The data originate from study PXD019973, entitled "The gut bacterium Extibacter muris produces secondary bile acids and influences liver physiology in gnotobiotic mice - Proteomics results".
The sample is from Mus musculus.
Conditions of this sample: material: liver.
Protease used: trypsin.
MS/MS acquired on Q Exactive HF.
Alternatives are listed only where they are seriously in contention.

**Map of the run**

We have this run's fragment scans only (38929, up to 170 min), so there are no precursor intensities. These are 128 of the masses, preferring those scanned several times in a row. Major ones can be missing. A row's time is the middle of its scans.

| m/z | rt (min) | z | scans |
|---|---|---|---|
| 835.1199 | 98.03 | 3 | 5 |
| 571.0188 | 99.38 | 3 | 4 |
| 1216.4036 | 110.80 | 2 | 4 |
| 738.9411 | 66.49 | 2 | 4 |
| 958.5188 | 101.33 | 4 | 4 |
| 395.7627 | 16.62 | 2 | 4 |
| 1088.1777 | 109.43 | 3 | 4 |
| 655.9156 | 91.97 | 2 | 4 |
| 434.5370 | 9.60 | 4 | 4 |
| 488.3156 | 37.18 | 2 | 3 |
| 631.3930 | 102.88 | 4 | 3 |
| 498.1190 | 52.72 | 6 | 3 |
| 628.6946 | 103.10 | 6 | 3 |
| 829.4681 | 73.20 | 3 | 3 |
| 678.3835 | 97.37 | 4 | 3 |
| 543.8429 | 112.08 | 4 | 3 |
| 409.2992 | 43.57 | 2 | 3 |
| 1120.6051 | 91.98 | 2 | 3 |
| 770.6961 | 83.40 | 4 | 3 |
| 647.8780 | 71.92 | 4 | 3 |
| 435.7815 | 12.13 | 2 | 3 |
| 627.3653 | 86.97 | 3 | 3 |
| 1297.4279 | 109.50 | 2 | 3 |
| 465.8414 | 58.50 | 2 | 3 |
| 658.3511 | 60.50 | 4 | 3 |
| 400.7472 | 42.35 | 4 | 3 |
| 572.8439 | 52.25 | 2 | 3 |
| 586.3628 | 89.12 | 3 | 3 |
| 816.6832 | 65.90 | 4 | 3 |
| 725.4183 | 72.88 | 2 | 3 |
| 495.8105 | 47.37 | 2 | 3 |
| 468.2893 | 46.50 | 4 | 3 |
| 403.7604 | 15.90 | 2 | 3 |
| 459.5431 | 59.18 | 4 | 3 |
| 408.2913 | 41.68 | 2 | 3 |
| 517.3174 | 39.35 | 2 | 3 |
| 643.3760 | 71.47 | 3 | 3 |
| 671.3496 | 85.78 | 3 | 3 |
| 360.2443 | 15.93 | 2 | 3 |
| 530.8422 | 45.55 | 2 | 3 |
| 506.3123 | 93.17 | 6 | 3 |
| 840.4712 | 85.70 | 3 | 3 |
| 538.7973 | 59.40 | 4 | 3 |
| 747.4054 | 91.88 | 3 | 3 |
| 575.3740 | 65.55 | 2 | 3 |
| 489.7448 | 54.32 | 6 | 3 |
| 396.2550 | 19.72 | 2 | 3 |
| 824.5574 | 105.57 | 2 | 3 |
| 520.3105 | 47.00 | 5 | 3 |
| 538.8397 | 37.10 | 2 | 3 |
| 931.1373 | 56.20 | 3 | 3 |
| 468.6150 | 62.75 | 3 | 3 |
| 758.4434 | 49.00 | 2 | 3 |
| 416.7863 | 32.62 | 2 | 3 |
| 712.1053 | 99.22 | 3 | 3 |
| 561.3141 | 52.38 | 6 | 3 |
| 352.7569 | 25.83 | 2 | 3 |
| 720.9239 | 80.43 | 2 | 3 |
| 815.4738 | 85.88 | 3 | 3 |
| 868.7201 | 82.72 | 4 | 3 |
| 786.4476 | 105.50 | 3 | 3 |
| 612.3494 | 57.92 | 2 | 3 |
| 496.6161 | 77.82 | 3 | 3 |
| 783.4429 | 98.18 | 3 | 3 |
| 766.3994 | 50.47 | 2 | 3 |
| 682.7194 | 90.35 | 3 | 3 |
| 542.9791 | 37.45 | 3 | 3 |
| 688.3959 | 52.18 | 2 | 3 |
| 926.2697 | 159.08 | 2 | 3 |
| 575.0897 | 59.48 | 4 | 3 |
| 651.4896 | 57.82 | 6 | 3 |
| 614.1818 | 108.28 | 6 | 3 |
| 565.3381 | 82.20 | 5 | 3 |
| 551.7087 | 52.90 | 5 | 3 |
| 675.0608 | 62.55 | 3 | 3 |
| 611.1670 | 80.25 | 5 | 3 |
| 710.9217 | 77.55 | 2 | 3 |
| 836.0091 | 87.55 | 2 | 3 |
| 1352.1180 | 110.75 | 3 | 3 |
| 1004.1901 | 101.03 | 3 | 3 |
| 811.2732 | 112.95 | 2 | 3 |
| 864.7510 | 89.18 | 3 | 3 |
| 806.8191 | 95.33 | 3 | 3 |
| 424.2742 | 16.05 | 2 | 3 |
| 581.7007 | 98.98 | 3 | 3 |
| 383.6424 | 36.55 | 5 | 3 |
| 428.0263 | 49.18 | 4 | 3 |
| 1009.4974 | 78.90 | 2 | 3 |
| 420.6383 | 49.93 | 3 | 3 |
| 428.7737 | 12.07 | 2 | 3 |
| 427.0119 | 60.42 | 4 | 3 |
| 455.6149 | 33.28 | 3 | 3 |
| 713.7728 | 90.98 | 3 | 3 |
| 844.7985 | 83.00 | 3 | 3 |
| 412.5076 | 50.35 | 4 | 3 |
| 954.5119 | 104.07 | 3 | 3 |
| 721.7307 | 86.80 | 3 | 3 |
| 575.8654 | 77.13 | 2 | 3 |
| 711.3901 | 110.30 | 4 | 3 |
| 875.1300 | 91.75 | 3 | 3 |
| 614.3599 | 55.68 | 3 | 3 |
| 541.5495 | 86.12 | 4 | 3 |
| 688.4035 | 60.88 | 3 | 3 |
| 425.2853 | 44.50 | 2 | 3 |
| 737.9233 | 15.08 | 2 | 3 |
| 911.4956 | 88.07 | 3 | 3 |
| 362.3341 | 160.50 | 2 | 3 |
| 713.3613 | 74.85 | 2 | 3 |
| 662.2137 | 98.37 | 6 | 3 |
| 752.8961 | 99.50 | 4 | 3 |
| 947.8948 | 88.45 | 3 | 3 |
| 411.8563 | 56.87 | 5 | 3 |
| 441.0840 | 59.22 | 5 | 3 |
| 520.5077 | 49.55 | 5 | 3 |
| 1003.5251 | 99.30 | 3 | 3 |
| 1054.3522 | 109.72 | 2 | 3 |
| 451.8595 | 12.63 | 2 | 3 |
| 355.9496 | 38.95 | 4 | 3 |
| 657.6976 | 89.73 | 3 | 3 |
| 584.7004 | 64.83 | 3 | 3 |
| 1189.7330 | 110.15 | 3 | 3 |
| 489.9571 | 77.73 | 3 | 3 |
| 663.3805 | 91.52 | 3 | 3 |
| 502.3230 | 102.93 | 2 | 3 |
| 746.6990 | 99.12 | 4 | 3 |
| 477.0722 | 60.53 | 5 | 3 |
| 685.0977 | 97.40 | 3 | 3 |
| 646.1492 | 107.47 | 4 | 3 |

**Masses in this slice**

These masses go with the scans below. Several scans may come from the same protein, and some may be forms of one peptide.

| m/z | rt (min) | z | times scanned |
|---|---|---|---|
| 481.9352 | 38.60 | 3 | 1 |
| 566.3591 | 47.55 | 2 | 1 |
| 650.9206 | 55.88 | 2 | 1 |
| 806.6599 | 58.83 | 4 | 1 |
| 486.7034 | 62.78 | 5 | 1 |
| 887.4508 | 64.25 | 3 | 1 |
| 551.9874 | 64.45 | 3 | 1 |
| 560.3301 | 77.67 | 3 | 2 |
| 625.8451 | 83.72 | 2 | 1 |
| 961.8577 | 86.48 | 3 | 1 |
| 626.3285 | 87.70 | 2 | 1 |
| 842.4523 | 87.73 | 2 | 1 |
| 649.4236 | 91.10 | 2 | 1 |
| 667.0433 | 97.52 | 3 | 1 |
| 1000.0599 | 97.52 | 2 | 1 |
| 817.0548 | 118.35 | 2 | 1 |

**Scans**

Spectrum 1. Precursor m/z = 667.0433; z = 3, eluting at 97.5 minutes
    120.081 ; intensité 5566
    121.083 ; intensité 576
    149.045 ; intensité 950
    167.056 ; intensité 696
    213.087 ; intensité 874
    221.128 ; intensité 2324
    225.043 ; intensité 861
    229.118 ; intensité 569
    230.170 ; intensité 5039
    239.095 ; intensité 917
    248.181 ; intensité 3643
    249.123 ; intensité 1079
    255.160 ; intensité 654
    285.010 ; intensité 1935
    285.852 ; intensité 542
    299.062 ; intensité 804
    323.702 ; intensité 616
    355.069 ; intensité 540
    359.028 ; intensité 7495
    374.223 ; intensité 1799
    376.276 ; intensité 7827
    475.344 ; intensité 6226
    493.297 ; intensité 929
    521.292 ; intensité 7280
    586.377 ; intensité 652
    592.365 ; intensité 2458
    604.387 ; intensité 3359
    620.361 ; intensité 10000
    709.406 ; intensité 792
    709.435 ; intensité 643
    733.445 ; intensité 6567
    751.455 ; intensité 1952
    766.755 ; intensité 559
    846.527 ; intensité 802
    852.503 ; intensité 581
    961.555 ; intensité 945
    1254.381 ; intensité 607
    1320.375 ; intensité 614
Assigned peaks:
376.276	y1 +K(+229.16)
475.344	y2 +V
604.387	y3 +E
751.455	y4 +F
852.503	y5 +T
374.223	b2 +(+229.16)-GS
521.292	b3 +F
620.361	b4 +V
733.445	b5 +L
846.527	b6 +L
961.555	b7 +D
586.377	y3-H2O
493.297	a3
592.365	a4
221.128	int TF-CO
229.118	int LD
249.123	int TF
120.081	imm F
230.170	whole tag
121.083	imm F iso1
Shortlist:
1) (+229.16)-GSFVLLDGETFEVK(+229.16) - confident

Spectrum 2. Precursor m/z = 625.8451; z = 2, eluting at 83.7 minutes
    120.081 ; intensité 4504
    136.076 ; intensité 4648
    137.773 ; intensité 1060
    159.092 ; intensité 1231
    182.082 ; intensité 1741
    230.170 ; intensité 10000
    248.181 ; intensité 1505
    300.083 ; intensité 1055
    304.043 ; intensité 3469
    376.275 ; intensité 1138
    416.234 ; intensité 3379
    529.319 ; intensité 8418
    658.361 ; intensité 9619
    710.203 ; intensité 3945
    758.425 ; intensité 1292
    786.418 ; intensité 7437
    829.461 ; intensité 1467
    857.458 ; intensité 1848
Assigned peaks:
182.082	y1 +Y
416.234	b2 +(+229.16)-EG
529.319	b3 +L
658.361	b4 +E
786.418	b5 +Q
857.458	b6 +A
758.425	a5
829.461	a6
136.076	imm Y
230.170	whole tag
Shortlist:
1) (+229.16)-EGLEQAVLY - confident

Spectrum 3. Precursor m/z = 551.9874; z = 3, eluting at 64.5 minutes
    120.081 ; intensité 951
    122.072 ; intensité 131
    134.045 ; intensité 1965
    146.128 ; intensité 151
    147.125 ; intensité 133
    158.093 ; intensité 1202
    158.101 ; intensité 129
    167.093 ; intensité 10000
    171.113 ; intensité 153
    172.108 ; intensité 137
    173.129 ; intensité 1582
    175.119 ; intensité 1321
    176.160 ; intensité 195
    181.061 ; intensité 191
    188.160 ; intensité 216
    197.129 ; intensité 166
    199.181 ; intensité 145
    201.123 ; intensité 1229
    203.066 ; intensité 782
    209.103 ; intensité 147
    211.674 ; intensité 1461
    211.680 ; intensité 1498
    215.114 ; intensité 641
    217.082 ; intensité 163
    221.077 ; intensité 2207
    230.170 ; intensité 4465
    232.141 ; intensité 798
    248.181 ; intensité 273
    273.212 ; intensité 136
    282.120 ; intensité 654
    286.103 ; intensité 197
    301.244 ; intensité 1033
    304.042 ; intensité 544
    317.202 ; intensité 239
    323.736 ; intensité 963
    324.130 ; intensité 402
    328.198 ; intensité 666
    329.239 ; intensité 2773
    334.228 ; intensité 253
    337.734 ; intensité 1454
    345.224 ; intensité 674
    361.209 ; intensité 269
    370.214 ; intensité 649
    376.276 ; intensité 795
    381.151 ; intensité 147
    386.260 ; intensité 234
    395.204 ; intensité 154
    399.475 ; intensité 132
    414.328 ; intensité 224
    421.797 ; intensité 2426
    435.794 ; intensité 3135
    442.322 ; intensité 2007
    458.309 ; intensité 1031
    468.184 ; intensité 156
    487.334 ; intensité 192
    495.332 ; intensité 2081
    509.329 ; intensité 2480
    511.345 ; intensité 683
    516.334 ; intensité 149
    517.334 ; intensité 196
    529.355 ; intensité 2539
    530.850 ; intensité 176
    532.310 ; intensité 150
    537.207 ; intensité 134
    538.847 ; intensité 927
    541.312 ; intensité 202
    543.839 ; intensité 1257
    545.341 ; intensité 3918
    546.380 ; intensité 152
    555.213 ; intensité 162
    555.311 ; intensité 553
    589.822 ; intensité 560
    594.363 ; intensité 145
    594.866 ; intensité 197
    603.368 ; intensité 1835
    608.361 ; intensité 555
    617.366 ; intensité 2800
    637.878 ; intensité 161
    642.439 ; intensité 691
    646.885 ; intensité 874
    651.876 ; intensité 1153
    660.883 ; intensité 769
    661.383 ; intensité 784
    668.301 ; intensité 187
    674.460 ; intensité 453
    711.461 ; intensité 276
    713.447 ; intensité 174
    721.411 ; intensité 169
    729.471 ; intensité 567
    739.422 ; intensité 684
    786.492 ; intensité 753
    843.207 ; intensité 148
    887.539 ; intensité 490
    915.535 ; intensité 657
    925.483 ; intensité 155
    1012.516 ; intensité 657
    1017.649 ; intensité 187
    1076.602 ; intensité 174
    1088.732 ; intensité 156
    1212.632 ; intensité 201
Assigned peaks:
376.276	y1 +K(+229.16)
739.422	y4 +EYA
370.214	y4++
555.311	y7++ +LQE
545.341	b3 +(+229.16)-TTL
786.492	b5 +LQ
915.535	b6 +E
721.411	y4-H2O
361.209	y4-H2O++
887.539	a6
230.170	whole tag
Shortlist:
1) (+229.16)-TTLLQEEYAK(+229.16) - likely

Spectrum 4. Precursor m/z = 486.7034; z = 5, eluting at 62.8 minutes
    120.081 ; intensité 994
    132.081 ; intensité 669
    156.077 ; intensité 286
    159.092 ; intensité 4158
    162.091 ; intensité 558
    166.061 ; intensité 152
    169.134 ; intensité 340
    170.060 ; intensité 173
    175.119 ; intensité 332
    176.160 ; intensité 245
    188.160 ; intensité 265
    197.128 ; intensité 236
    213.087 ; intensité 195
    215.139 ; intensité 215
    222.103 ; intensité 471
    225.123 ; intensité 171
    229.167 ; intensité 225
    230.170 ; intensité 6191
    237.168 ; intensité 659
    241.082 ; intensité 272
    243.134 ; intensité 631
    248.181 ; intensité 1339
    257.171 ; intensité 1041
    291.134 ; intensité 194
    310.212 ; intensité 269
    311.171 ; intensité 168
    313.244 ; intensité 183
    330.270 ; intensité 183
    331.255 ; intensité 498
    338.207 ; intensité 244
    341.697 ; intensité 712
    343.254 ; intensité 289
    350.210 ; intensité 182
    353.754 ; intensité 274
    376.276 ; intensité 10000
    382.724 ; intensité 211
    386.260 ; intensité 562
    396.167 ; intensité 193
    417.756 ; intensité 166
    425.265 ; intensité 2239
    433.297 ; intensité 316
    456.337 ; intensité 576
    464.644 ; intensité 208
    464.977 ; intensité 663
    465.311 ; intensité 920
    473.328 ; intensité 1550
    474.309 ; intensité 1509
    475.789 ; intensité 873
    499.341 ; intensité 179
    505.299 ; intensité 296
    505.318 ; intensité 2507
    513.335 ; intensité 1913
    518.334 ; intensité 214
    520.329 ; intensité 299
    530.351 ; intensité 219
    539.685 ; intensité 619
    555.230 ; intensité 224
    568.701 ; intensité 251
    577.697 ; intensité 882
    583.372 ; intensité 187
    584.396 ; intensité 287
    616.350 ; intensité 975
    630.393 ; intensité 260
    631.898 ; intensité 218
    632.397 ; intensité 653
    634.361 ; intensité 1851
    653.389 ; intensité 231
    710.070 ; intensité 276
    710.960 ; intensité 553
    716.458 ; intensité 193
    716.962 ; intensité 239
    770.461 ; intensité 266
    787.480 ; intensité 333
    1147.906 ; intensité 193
Assigned peaks:
376.276	y1 +K(+229.16)
513.335	y2 +H
257.171	y2++
350.210	y3++ +W
425.265	b3++ +(+229.16)-FK(+229.16)D
475.789	b4++ +T
710.960	b6++ +IK(+229.16)
474.309	b6+++
539.685	b8+++ +PV
577.697	b9+++ +N
341.697	y3-NH3++
169.134	int PV-CO
197.128	int PV
215.139	int TI
311.171	int PVN
120.081	imm F
159.092	imm W
230.170	whole tag
Shortlist:
1) (+229.16)-FK(+229.16)DTIK(+229.16)PVNWHK(+229.16) - confident

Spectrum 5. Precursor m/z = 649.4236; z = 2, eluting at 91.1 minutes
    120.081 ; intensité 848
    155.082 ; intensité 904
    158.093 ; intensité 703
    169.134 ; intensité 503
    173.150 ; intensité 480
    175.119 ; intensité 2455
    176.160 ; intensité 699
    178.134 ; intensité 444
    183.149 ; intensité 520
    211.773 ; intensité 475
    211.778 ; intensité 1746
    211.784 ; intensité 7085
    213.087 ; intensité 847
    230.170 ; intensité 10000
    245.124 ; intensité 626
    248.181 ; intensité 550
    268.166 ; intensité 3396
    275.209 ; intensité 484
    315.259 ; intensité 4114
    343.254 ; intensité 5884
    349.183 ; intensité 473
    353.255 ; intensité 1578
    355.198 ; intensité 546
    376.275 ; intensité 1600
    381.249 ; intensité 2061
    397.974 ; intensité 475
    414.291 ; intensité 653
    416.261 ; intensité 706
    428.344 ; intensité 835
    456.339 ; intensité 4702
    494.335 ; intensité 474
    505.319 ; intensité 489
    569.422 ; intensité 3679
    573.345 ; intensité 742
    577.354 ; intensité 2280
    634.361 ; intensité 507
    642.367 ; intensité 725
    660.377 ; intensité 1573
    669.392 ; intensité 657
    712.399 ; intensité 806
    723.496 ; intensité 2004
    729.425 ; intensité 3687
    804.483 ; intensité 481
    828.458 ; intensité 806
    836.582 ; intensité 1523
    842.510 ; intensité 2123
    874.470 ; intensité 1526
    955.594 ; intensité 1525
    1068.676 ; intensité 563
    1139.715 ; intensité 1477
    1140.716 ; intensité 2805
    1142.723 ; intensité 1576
Assigned peaks:
175.119	y1 +R
349.183	y3 +SS
729.425	y7
842.510	y8 +L
955.594	y9 +I
343.254	b1 +(+229.16)-L
456.339	b2 +I
569.422	b3 +L
723.496	b5 +PG
836.582	b6 +L
158.093	y1-NH3
245.124	y2-NH3
712.399	y7-NH3
315.259	a1
428.344	a2
268.166	int LPG
381.249	int ILPG
230.170	whole tag
Shortlist:
1) (+229.16)-LILPGLISSR - confident

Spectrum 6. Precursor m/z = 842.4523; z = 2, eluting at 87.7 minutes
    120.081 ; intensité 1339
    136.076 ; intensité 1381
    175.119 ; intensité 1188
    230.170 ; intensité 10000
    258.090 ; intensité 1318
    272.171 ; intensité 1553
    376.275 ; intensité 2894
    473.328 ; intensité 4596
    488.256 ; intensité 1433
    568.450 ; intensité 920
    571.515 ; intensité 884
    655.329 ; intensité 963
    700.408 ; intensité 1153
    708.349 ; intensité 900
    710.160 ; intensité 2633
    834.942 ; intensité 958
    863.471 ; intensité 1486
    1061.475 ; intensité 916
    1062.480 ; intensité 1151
Assigned peaks:
175.119	y1 +R
708.349	y5
488.256	b2 +(+229.16)-EE
700.408	b4 +IV
863.471	b5 +Y
136.076	imm Y
230.170	whole tag
Shortlist:
1) (+229.16)-EEIVYLPC(+57.02)IYR - confident

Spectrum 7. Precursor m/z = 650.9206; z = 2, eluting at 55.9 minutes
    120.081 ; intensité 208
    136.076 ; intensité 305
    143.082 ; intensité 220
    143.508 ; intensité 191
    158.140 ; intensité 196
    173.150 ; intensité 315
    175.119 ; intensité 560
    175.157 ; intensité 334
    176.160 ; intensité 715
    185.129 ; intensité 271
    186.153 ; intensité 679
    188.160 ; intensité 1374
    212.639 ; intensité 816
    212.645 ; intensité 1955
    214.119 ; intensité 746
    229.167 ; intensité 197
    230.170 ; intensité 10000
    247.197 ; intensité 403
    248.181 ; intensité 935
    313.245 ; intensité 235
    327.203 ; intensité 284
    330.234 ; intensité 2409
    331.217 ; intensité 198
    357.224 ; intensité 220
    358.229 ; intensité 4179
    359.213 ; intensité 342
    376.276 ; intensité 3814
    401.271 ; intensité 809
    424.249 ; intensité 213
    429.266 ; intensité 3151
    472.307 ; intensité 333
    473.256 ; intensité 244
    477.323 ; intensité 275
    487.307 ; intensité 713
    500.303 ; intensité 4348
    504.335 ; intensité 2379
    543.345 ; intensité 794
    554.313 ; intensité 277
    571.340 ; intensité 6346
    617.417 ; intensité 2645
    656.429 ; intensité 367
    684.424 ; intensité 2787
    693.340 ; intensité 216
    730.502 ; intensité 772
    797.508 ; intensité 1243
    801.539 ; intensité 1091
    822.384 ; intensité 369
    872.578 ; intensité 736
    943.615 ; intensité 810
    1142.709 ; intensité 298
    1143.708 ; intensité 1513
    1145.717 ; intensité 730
Assigned peaks:
376.276	y1 +K(+229.16)
504.335	y2 +Q
617.417	y3 +L
730.502	y4 +I
801.539	y5 +A
401.271	y5++
872.578	y6 +A
943.615	y7 +A
472.307	y7++
358.229	b1 +(+229.16)-Q
429.266	b2 +A
500.303	b3 +A
571.340	b4 +A
684.424	b5 +I
797.508	b6 +L
487.307	y2-NH3
554.313	b4-NH3
330.234	a1
543.345	a4
656.429	a5
143.082	int AA
185.129	int AI
214.119	int AAA
327.203	int AAAI
230.170	whole tag
Shortlist:
1) (+229.16)-QAAAILQK(+229.16) - confident

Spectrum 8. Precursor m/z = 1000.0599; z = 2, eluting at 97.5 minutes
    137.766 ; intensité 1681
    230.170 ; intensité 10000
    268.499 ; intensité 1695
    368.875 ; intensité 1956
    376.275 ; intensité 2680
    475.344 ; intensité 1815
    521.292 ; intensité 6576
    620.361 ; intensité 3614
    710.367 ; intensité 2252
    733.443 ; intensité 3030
Same neutral mass as scan 1, in a different charge state and at about the same time. Shared peaks include scan 1's b3, b4, b5, y1 and y2.
Assigned peaks:
376.275	y1 +K(+229.16)
475.344	y2 +V
521.292	b3 +(+229.16)-GSF
620.361	b4 +V
733.443	b5 +L
230.170	whole tag
Shortlist:
1) (+229.16)-GSFVLLDGETFEVK(+229.16) - probable

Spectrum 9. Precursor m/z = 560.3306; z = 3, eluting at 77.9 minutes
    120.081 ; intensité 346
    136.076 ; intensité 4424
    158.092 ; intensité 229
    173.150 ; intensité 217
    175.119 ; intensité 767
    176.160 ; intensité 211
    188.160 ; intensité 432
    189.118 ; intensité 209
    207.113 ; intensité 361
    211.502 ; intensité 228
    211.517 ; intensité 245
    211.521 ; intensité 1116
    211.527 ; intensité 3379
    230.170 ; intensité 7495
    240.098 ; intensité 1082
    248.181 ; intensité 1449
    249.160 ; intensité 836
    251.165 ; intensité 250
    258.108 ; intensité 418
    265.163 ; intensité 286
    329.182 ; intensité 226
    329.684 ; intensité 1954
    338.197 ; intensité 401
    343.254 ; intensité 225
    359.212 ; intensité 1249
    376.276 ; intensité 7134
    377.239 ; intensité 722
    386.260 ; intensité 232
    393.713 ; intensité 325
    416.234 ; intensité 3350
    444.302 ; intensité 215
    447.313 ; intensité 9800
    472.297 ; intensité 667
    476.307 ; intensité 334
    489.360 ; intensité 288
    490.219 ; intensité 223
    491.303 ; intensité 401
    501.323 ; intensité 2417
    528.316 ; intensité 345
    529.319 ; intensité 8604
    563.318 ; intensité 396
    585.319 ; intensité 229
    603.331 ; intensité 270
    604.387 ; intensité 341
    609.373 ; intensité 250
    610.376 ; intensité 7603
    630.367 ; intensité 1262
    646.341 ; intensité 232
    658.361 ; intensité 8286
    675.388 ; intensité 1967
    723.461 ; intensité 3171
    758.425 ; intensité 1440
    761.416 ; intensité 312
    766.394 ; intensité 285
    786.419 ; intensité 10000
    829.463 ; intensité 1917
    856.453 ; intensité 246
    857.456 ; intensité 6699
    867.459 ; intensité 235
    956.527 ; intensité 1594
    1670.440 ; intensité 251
Compared with scan 2, the neutral mass is about 428.29 Da heavier. Shared peaks include scan 2's b2, b3, b4, b5 and b6. Shifted by that mass: scan 2's y1 to 610.376 (y3 here).
Assigned peaks:
376.276	y1 +K(+229.16)
447.313	y2 +A
610.376	y3 +Y
723.461	y4 +L
359.212	b1 +(+229.16)-E
416.234	b2 +G
529.319	b3 +L
658.361	b4 +E
786.419	b5 +Q
857.456	b6 +A
956.527	b7 +V
501.323	a3
630.367	a4
758.425	a5
829.463	a6
240.098	int EQ-H2O
258.108	int EQ
136.076	imm Y
230.170	whole tag
Shortlist:
1) (+229.16)-EGLEQAVLYAK(+229.16) - confident

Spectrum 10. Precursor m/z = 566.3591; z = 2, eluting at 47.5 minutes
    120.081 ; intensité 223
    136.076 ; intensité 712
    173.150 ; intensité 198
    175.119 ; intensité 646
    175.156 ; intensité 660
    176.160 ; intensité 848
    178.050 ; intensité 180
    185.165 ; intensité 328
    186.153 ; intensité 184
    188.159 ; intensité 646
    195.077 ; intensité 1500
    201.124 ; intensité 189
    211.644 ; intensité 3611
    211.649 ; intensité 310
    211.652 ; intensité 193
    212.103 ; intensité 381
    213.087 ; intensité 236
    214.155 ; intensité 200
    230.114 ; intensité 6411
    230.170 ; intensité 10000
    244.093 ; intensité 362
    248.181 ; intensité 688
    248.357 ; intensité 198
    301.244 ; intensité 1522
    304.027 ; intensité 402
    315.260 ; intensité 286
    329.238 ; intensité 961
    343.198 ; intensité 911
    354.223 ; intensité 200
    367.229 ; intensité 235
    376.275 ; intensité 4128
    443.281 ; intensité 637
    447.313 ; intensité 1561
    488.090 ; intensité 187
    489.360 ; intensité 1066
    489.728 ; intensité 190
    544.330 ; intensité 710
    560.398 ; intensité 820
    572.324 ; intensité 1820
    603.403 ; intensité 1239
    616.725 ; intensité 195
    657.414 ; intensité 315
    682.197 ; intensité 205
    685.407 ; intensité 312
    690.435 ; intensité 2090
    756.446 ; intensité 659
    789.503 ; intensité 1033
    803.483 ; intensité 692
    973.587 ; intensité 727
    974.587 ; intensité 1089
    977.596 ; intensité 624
Assigned peaks:
376.275	y1 +K(+229.16)
447.313	y2 +A
603.403	y3 +R
690.435	y4 +S
230.114	b3 +AAS
685.407	b7
343.198	b7++
756.446	b8 +A
212.103	b3-H2O
230.170	whole tag
Shortlist:
1) AASVISRAK(+229.16) - possible
2) (+229.16)-PGSTALK(+229.16) - unlikely

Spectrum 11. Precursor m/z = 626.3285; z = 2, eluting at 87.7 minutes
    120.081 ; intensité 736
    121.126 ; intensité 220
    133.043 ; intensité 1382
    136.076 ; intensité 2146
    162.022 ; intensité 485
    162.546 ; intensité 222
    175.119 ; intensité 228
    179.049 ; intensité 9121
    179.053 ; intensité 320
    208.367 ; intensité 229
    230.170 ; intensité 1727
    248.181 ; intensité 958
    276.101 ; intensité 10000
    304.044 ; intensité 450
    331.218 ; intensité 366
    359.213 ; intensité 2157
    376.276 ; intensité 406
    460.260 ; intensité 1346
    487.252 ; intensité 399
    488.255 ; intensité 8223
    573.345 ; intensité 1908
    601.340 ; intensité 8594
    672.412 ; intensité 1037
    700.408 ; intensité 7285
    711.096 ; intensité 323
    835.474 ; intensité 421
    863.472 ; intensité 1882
Against scan 6, the neutral mass is about 432.25 Da lighter. Recurring here: that scan's b2, b4 and b5. Moved by the same mass: scan 6's y5 to 276.101 (y2 here).
Assigned peaks:
179.049	y1 +C(+57.02)
276.101	y2 +P
359.213	b1 +(+229.16)-E
488.255	b2 +E
601.340	b3 +I
700.408	b4 +V
863.472	b5 +Y
331.218	a1
460.260	a2
573.345	a3
672.412	a4
835.474	a5
133.043	imm C(cam)
136.076	imm Y
230.170	whole tag
Shortlist:
1) (+229.16)-EEIVYLPC(+57.02) - confident

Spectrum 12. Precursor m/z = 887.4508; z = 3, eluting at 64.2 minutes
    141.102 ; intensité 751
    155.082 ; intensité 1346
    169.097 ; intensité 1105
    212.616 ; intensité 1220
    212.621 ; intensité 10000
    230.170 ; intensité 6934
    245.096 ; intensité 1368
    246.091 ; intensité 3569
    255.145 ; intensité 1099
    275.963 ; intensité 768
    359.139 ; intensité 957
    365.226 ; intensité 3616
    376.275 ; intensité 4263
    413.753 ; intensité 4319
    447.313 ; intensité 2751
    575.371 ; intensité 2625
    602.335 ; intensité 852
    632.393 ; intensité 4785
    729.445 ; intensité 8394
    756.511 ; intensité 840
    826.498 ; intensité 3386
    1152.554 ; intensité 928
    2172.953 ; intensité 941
Assigned peaks:
376.275	y1 +K(+229.16)
447.313	y2 +A
575.371	y4 +GA
632.393	y5 +G
729.445	y6 +P
365.226	y6++
826.498	y7 +P
413.753	y7++
245.096	b2 +(+42.01)-AM
359.139	b3 +N
1152.554	b8
141.102	int PA-CO
155.082	int GP
169.097	int PA
246.091	int MN
602.335	int K(+229.16)DE
230.170	whole tag
Shortlist:
1) (+42.01)-AMNYSAK(+229.16)DEVDGGPAGPPGGAAK(+229.16) - probable

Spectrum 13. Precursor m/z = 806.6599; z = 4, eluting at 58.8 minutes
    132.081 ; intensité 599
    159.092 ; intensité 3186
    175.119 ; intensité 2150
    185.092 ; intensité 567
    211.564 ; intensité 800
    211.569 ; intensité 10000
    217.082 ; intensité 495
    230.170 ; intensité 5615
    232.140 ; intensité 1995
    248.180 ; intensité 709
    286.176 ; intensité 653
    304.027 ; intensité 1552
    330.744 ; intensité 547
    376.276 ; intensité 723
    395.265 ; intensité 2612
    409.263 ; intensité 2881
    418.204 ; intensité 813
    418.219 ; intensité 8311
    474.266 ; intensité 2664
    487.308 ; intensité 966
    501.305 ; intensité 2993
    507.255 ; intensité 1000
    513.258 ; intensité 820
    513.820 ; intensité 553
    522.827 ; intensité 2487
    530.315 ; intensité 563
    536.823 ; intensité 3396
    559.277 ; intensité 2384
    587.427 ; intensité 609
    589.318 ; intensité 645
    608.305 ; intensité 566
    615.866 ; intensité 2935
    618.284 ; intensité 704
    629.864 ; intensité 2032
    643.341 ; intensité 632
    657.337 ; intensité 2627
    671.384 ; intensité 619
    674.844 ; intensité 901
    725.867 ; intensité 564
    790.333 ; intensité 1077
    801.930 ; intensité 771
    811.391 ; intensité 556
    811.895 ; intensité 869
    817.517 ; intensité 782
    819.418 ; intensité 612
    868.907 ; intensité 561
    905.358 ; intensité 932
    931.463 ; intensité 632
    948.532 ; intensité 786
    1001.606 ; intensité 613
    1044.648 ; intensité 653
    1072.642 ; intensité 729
Assigned peaks:
175.119	y1 +R
232.140	y2 +G
418.219	y3 +W
474.266	y6++ +GK(+229.16)D
674.844	y10++
811.391	y13++ +TGD
868.907	y14++ +D
587.427	b1 +(+229.16)-K(+229.16)
817.517	b3 +TE
409.263	b3++
1001.606	b5 +PS
501.305	b5++
1072.642	b6 +A
536.823	b6++
629.864	b7++ +W
801.930	b10++ +TQD
671.384	b8-H2O++
1044.648	a6
185.092	int PS
217.082	int DT
530.315	int N(+0.98)GK(+229.16)
159.092	imm W
230.170	whole tag
811.895	y13++ iso1
Shortlist:
1) (+229.16)-K(+229.16)TEPSAWTQDTGDTNAN(+0.98)GK(+229.16)DWGR - probable

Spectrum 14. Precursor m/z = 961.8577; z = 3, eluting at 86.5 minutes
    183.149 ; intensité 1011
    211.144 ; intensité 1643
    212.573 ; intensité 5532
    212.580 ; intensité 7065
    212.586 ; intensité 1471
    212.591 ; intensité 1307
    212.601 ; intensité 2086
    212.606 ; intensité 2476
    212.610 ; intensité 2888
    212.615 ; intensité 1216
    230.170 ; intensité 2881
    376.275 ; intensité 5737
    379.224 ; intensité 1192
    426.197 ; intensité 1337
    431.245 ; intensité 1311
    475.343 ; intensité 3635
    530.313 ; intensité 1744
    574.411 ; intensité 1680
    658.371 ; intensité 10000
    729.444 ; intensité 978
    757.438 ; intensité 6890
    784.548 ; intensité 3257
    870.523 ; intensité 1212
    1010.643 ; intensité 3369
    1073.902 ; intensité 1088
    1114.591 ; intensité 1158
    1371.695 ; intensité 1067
Assigned peaks:
376.275	y1 +K(+229.16)
475.343	y2 +V
574.411	y3 +V
784.548	y5 +PL
1010.643	y7 +PE
431.245	b3 +(+229.16)-GGS
530.313	b4 +V
658.371	b5 +Q
757.438	b6 +V
870.523	b7 +L
1114.591	b9 +ED
1371.695	b11 +QE
729.444	a6
183.149	int PL-CO
211.144	int PL
230.170	whole tag
Shortlist:
1) (+229.16)-GGSVQVLEDQELTC(+57.02)QPEPLVVK(+229.16) - confident

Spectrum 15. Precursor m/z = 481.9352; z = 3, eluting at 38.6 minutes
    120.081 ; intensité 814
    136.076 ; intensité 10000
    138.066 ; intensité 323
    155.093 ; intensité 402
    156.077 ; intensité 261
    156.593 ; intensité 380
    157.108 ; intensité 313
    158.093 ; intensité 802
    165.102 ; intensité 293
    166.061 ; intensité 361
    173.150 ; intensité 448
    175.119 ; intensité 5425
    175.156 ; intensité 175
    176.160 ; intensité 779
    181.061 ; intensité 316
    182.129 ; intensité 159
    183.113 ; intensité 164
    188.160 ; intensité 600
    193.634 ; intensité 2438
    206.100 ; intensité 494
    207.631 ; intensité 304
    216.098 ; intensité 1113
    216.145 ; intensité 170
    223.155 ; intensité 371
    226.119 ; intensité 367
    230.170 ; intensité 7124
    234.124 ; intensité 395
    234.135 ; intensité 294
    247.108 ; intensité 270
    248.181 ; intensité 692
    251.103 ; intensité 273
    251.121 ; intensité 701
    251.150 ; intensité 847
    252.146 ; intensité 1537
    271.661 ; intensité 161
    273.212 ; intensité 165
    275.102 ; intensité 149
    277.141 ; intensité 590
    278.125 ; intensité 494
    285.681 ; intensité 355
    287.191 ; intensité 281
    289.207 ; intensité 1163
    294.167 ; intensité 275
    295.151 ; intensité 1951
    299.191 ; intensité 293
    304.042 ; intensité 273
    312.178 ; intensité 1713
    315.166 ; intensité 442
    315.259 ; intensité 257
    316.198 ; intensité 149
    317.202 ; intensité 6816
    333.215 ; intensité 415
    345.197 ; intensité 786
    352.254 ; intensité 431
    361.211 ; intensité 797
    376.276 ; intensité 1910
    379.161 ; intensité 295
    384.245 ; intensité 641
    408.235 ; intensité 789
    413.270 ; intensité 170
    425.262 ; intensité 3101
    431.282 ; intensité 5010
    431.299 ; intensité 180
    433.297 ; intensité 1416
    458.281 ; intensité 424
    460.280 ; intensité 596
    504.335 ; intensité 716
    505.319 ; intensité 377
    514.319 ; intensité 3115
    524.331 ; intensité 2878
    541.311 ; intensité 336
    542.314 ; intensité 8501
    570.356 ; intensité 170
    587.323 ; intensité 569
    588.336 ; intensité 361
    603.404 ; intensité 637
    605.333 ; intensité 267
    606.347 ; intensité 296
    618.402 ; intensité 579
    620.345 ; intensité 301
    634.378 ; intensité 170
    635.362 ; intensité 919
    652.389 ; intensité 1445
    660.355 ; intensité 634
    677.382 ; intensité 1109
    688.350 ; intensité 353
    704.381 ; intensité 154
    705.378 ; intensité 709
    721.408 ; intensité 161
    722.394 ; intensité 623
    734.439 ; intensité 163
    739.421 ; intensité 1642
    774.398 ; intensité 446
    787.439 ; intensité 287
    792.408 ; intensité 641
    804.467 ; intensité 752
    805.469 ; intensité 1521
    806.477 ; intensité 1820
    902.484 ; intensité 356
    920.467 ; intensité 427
Assigned peaks:
175.119	y1 +R
312.178	y2 +H
156.593	y2++
425.262	y3 +I
524.331	y4 +V
652.389	y5 +Q
739.421	y6 +S
902.484	y7 +Y
317.202	b1 +(+229.16)-S
542.314	b3 +PQ
705.378	b4 +Y
792.408	b5 +S
920.467	b6 +Q
157.108	y1-H2O
158.093	y1-NH3
294.167	y2-H2O
295.151	y2-NH3
408.235	y3-NH3
635.362	y5-NH3
721.408	y6-H2O
722.394	y6-NH3
361.211	y6-H2O++
688.350	b4-NH3
774.398	b5-H2O
289.207	a1
514.319	a3
677.382	a4
216.098	int SQ
223.155	int IH-CO
226.119	int PQ
251.103	int YS
251.150	int IH
315.166	int SQV
379.161	int QYS
136.076	imm Y
230.170	whole tag
Shortlist:
1) (+229.16)-SPQYSQVIHR - confident

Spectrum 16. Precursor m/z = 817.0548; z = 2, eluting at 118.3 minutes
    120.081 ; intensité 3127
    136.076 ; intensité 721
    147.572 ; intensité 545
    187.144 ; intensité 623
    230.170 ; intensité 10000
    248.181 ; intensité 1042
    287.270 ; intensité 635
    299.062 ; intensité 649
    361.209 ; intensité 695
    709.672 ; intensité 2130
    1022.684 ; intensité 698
Assigned peaks: no ion series assigned
Shortlist: unassigned

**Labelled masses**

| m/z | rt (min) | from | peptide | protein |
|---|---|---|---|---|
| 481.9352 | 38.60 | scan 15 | (+229.16)-SPQYSQVIHR | Selenbp2 (or a close relative) |
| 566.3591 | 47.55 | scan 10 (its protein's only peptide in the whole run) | AASVISRAK(+229.16) (uncertain) | Rbks, if the peptide is right (rests on one peptide) |
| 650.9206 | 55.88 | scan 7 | (+229.16)-QAAAILQK(+229.16) | Hyi |
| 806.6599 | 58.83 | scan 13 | (+229.16)-K(+229.16)TEPSAWTQDTGDTNAN(+0.98)GK(+229.16)DWGR | Mtdh |
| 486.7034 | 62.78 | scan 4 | (+229.16)-FK(+229.16)DTIK(+229.16)PVNWHK(+229.16) | Tmem30a |
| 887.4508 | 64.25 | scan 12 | (+42.01)-AMNYSAK(+229.16)DEVDGGPAGPPGGAAK(+229.16) | Tmem30a |
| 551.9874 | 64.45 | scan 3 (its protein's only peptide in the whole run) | (+229.16)-TTLLQEEYAK(+229.16) (uncertain) | Nuf2, if the peptide is right (rests on one peptide) |
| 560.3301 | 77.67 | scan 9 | (+229.16)-EGLEQAVLYAK(+229.16) | Hyi |
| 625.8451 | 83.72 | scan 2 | (+229.16)-EGLEQAVLY | Hyi |
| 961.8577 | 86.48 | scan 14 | (+229.16)-GGSVQVLEDQELTC(+57.02)QPEPLVVK(+229.16) | Selenbp2 (or a close relative) |
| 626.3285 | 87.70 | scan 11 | (+229.16)-EEIVYLPC(+57.02) | Selenbp2 (or a close relative) |
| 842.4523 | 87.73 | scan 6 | (+229.16)-EEIVYLPC(+57.02)IYR | Selenbp2 (or a close relative) |
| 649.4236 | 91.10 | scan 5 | (+229.16)-LILPGLISSR | Selenbp2 (or a close relative) |
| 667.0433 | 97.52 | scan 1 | (+229.16)-GSFVLLDGETFEVK(+229.16) | Selenbp2 (or a close relative) |
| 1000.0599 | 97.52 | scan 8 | (+229.16)-GSFVLLDGETFEVK(+229.16) | Selenbp2 (or a close relative) |
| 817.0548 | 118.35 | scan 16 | unknown | - |

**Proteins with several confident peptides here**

- Scans 1, 5, 6, 8, 11, 14 and 15: 6 peptides of Selenium-binding protein 2 (Selenbp2, Q63836). These scans cover residues 24-34, 53-62, 94-103, 161-174 and 358-379 of its 472 residues. Each could also come from a close relative.
- Scans 2, 7 and 9: 3 peptides of Putative hydroxypyruvate isomerase (Hyi, Q8R1F5). These scans cover residues 88-98 and 168-175 of its 277 residues.
- Scans 4 and 12: 2 peptides of Cell cycle control protein 50A (Tmem30a, Q8VEK0). These scans cover residues 2-24 and 229-240 of its 364 residues.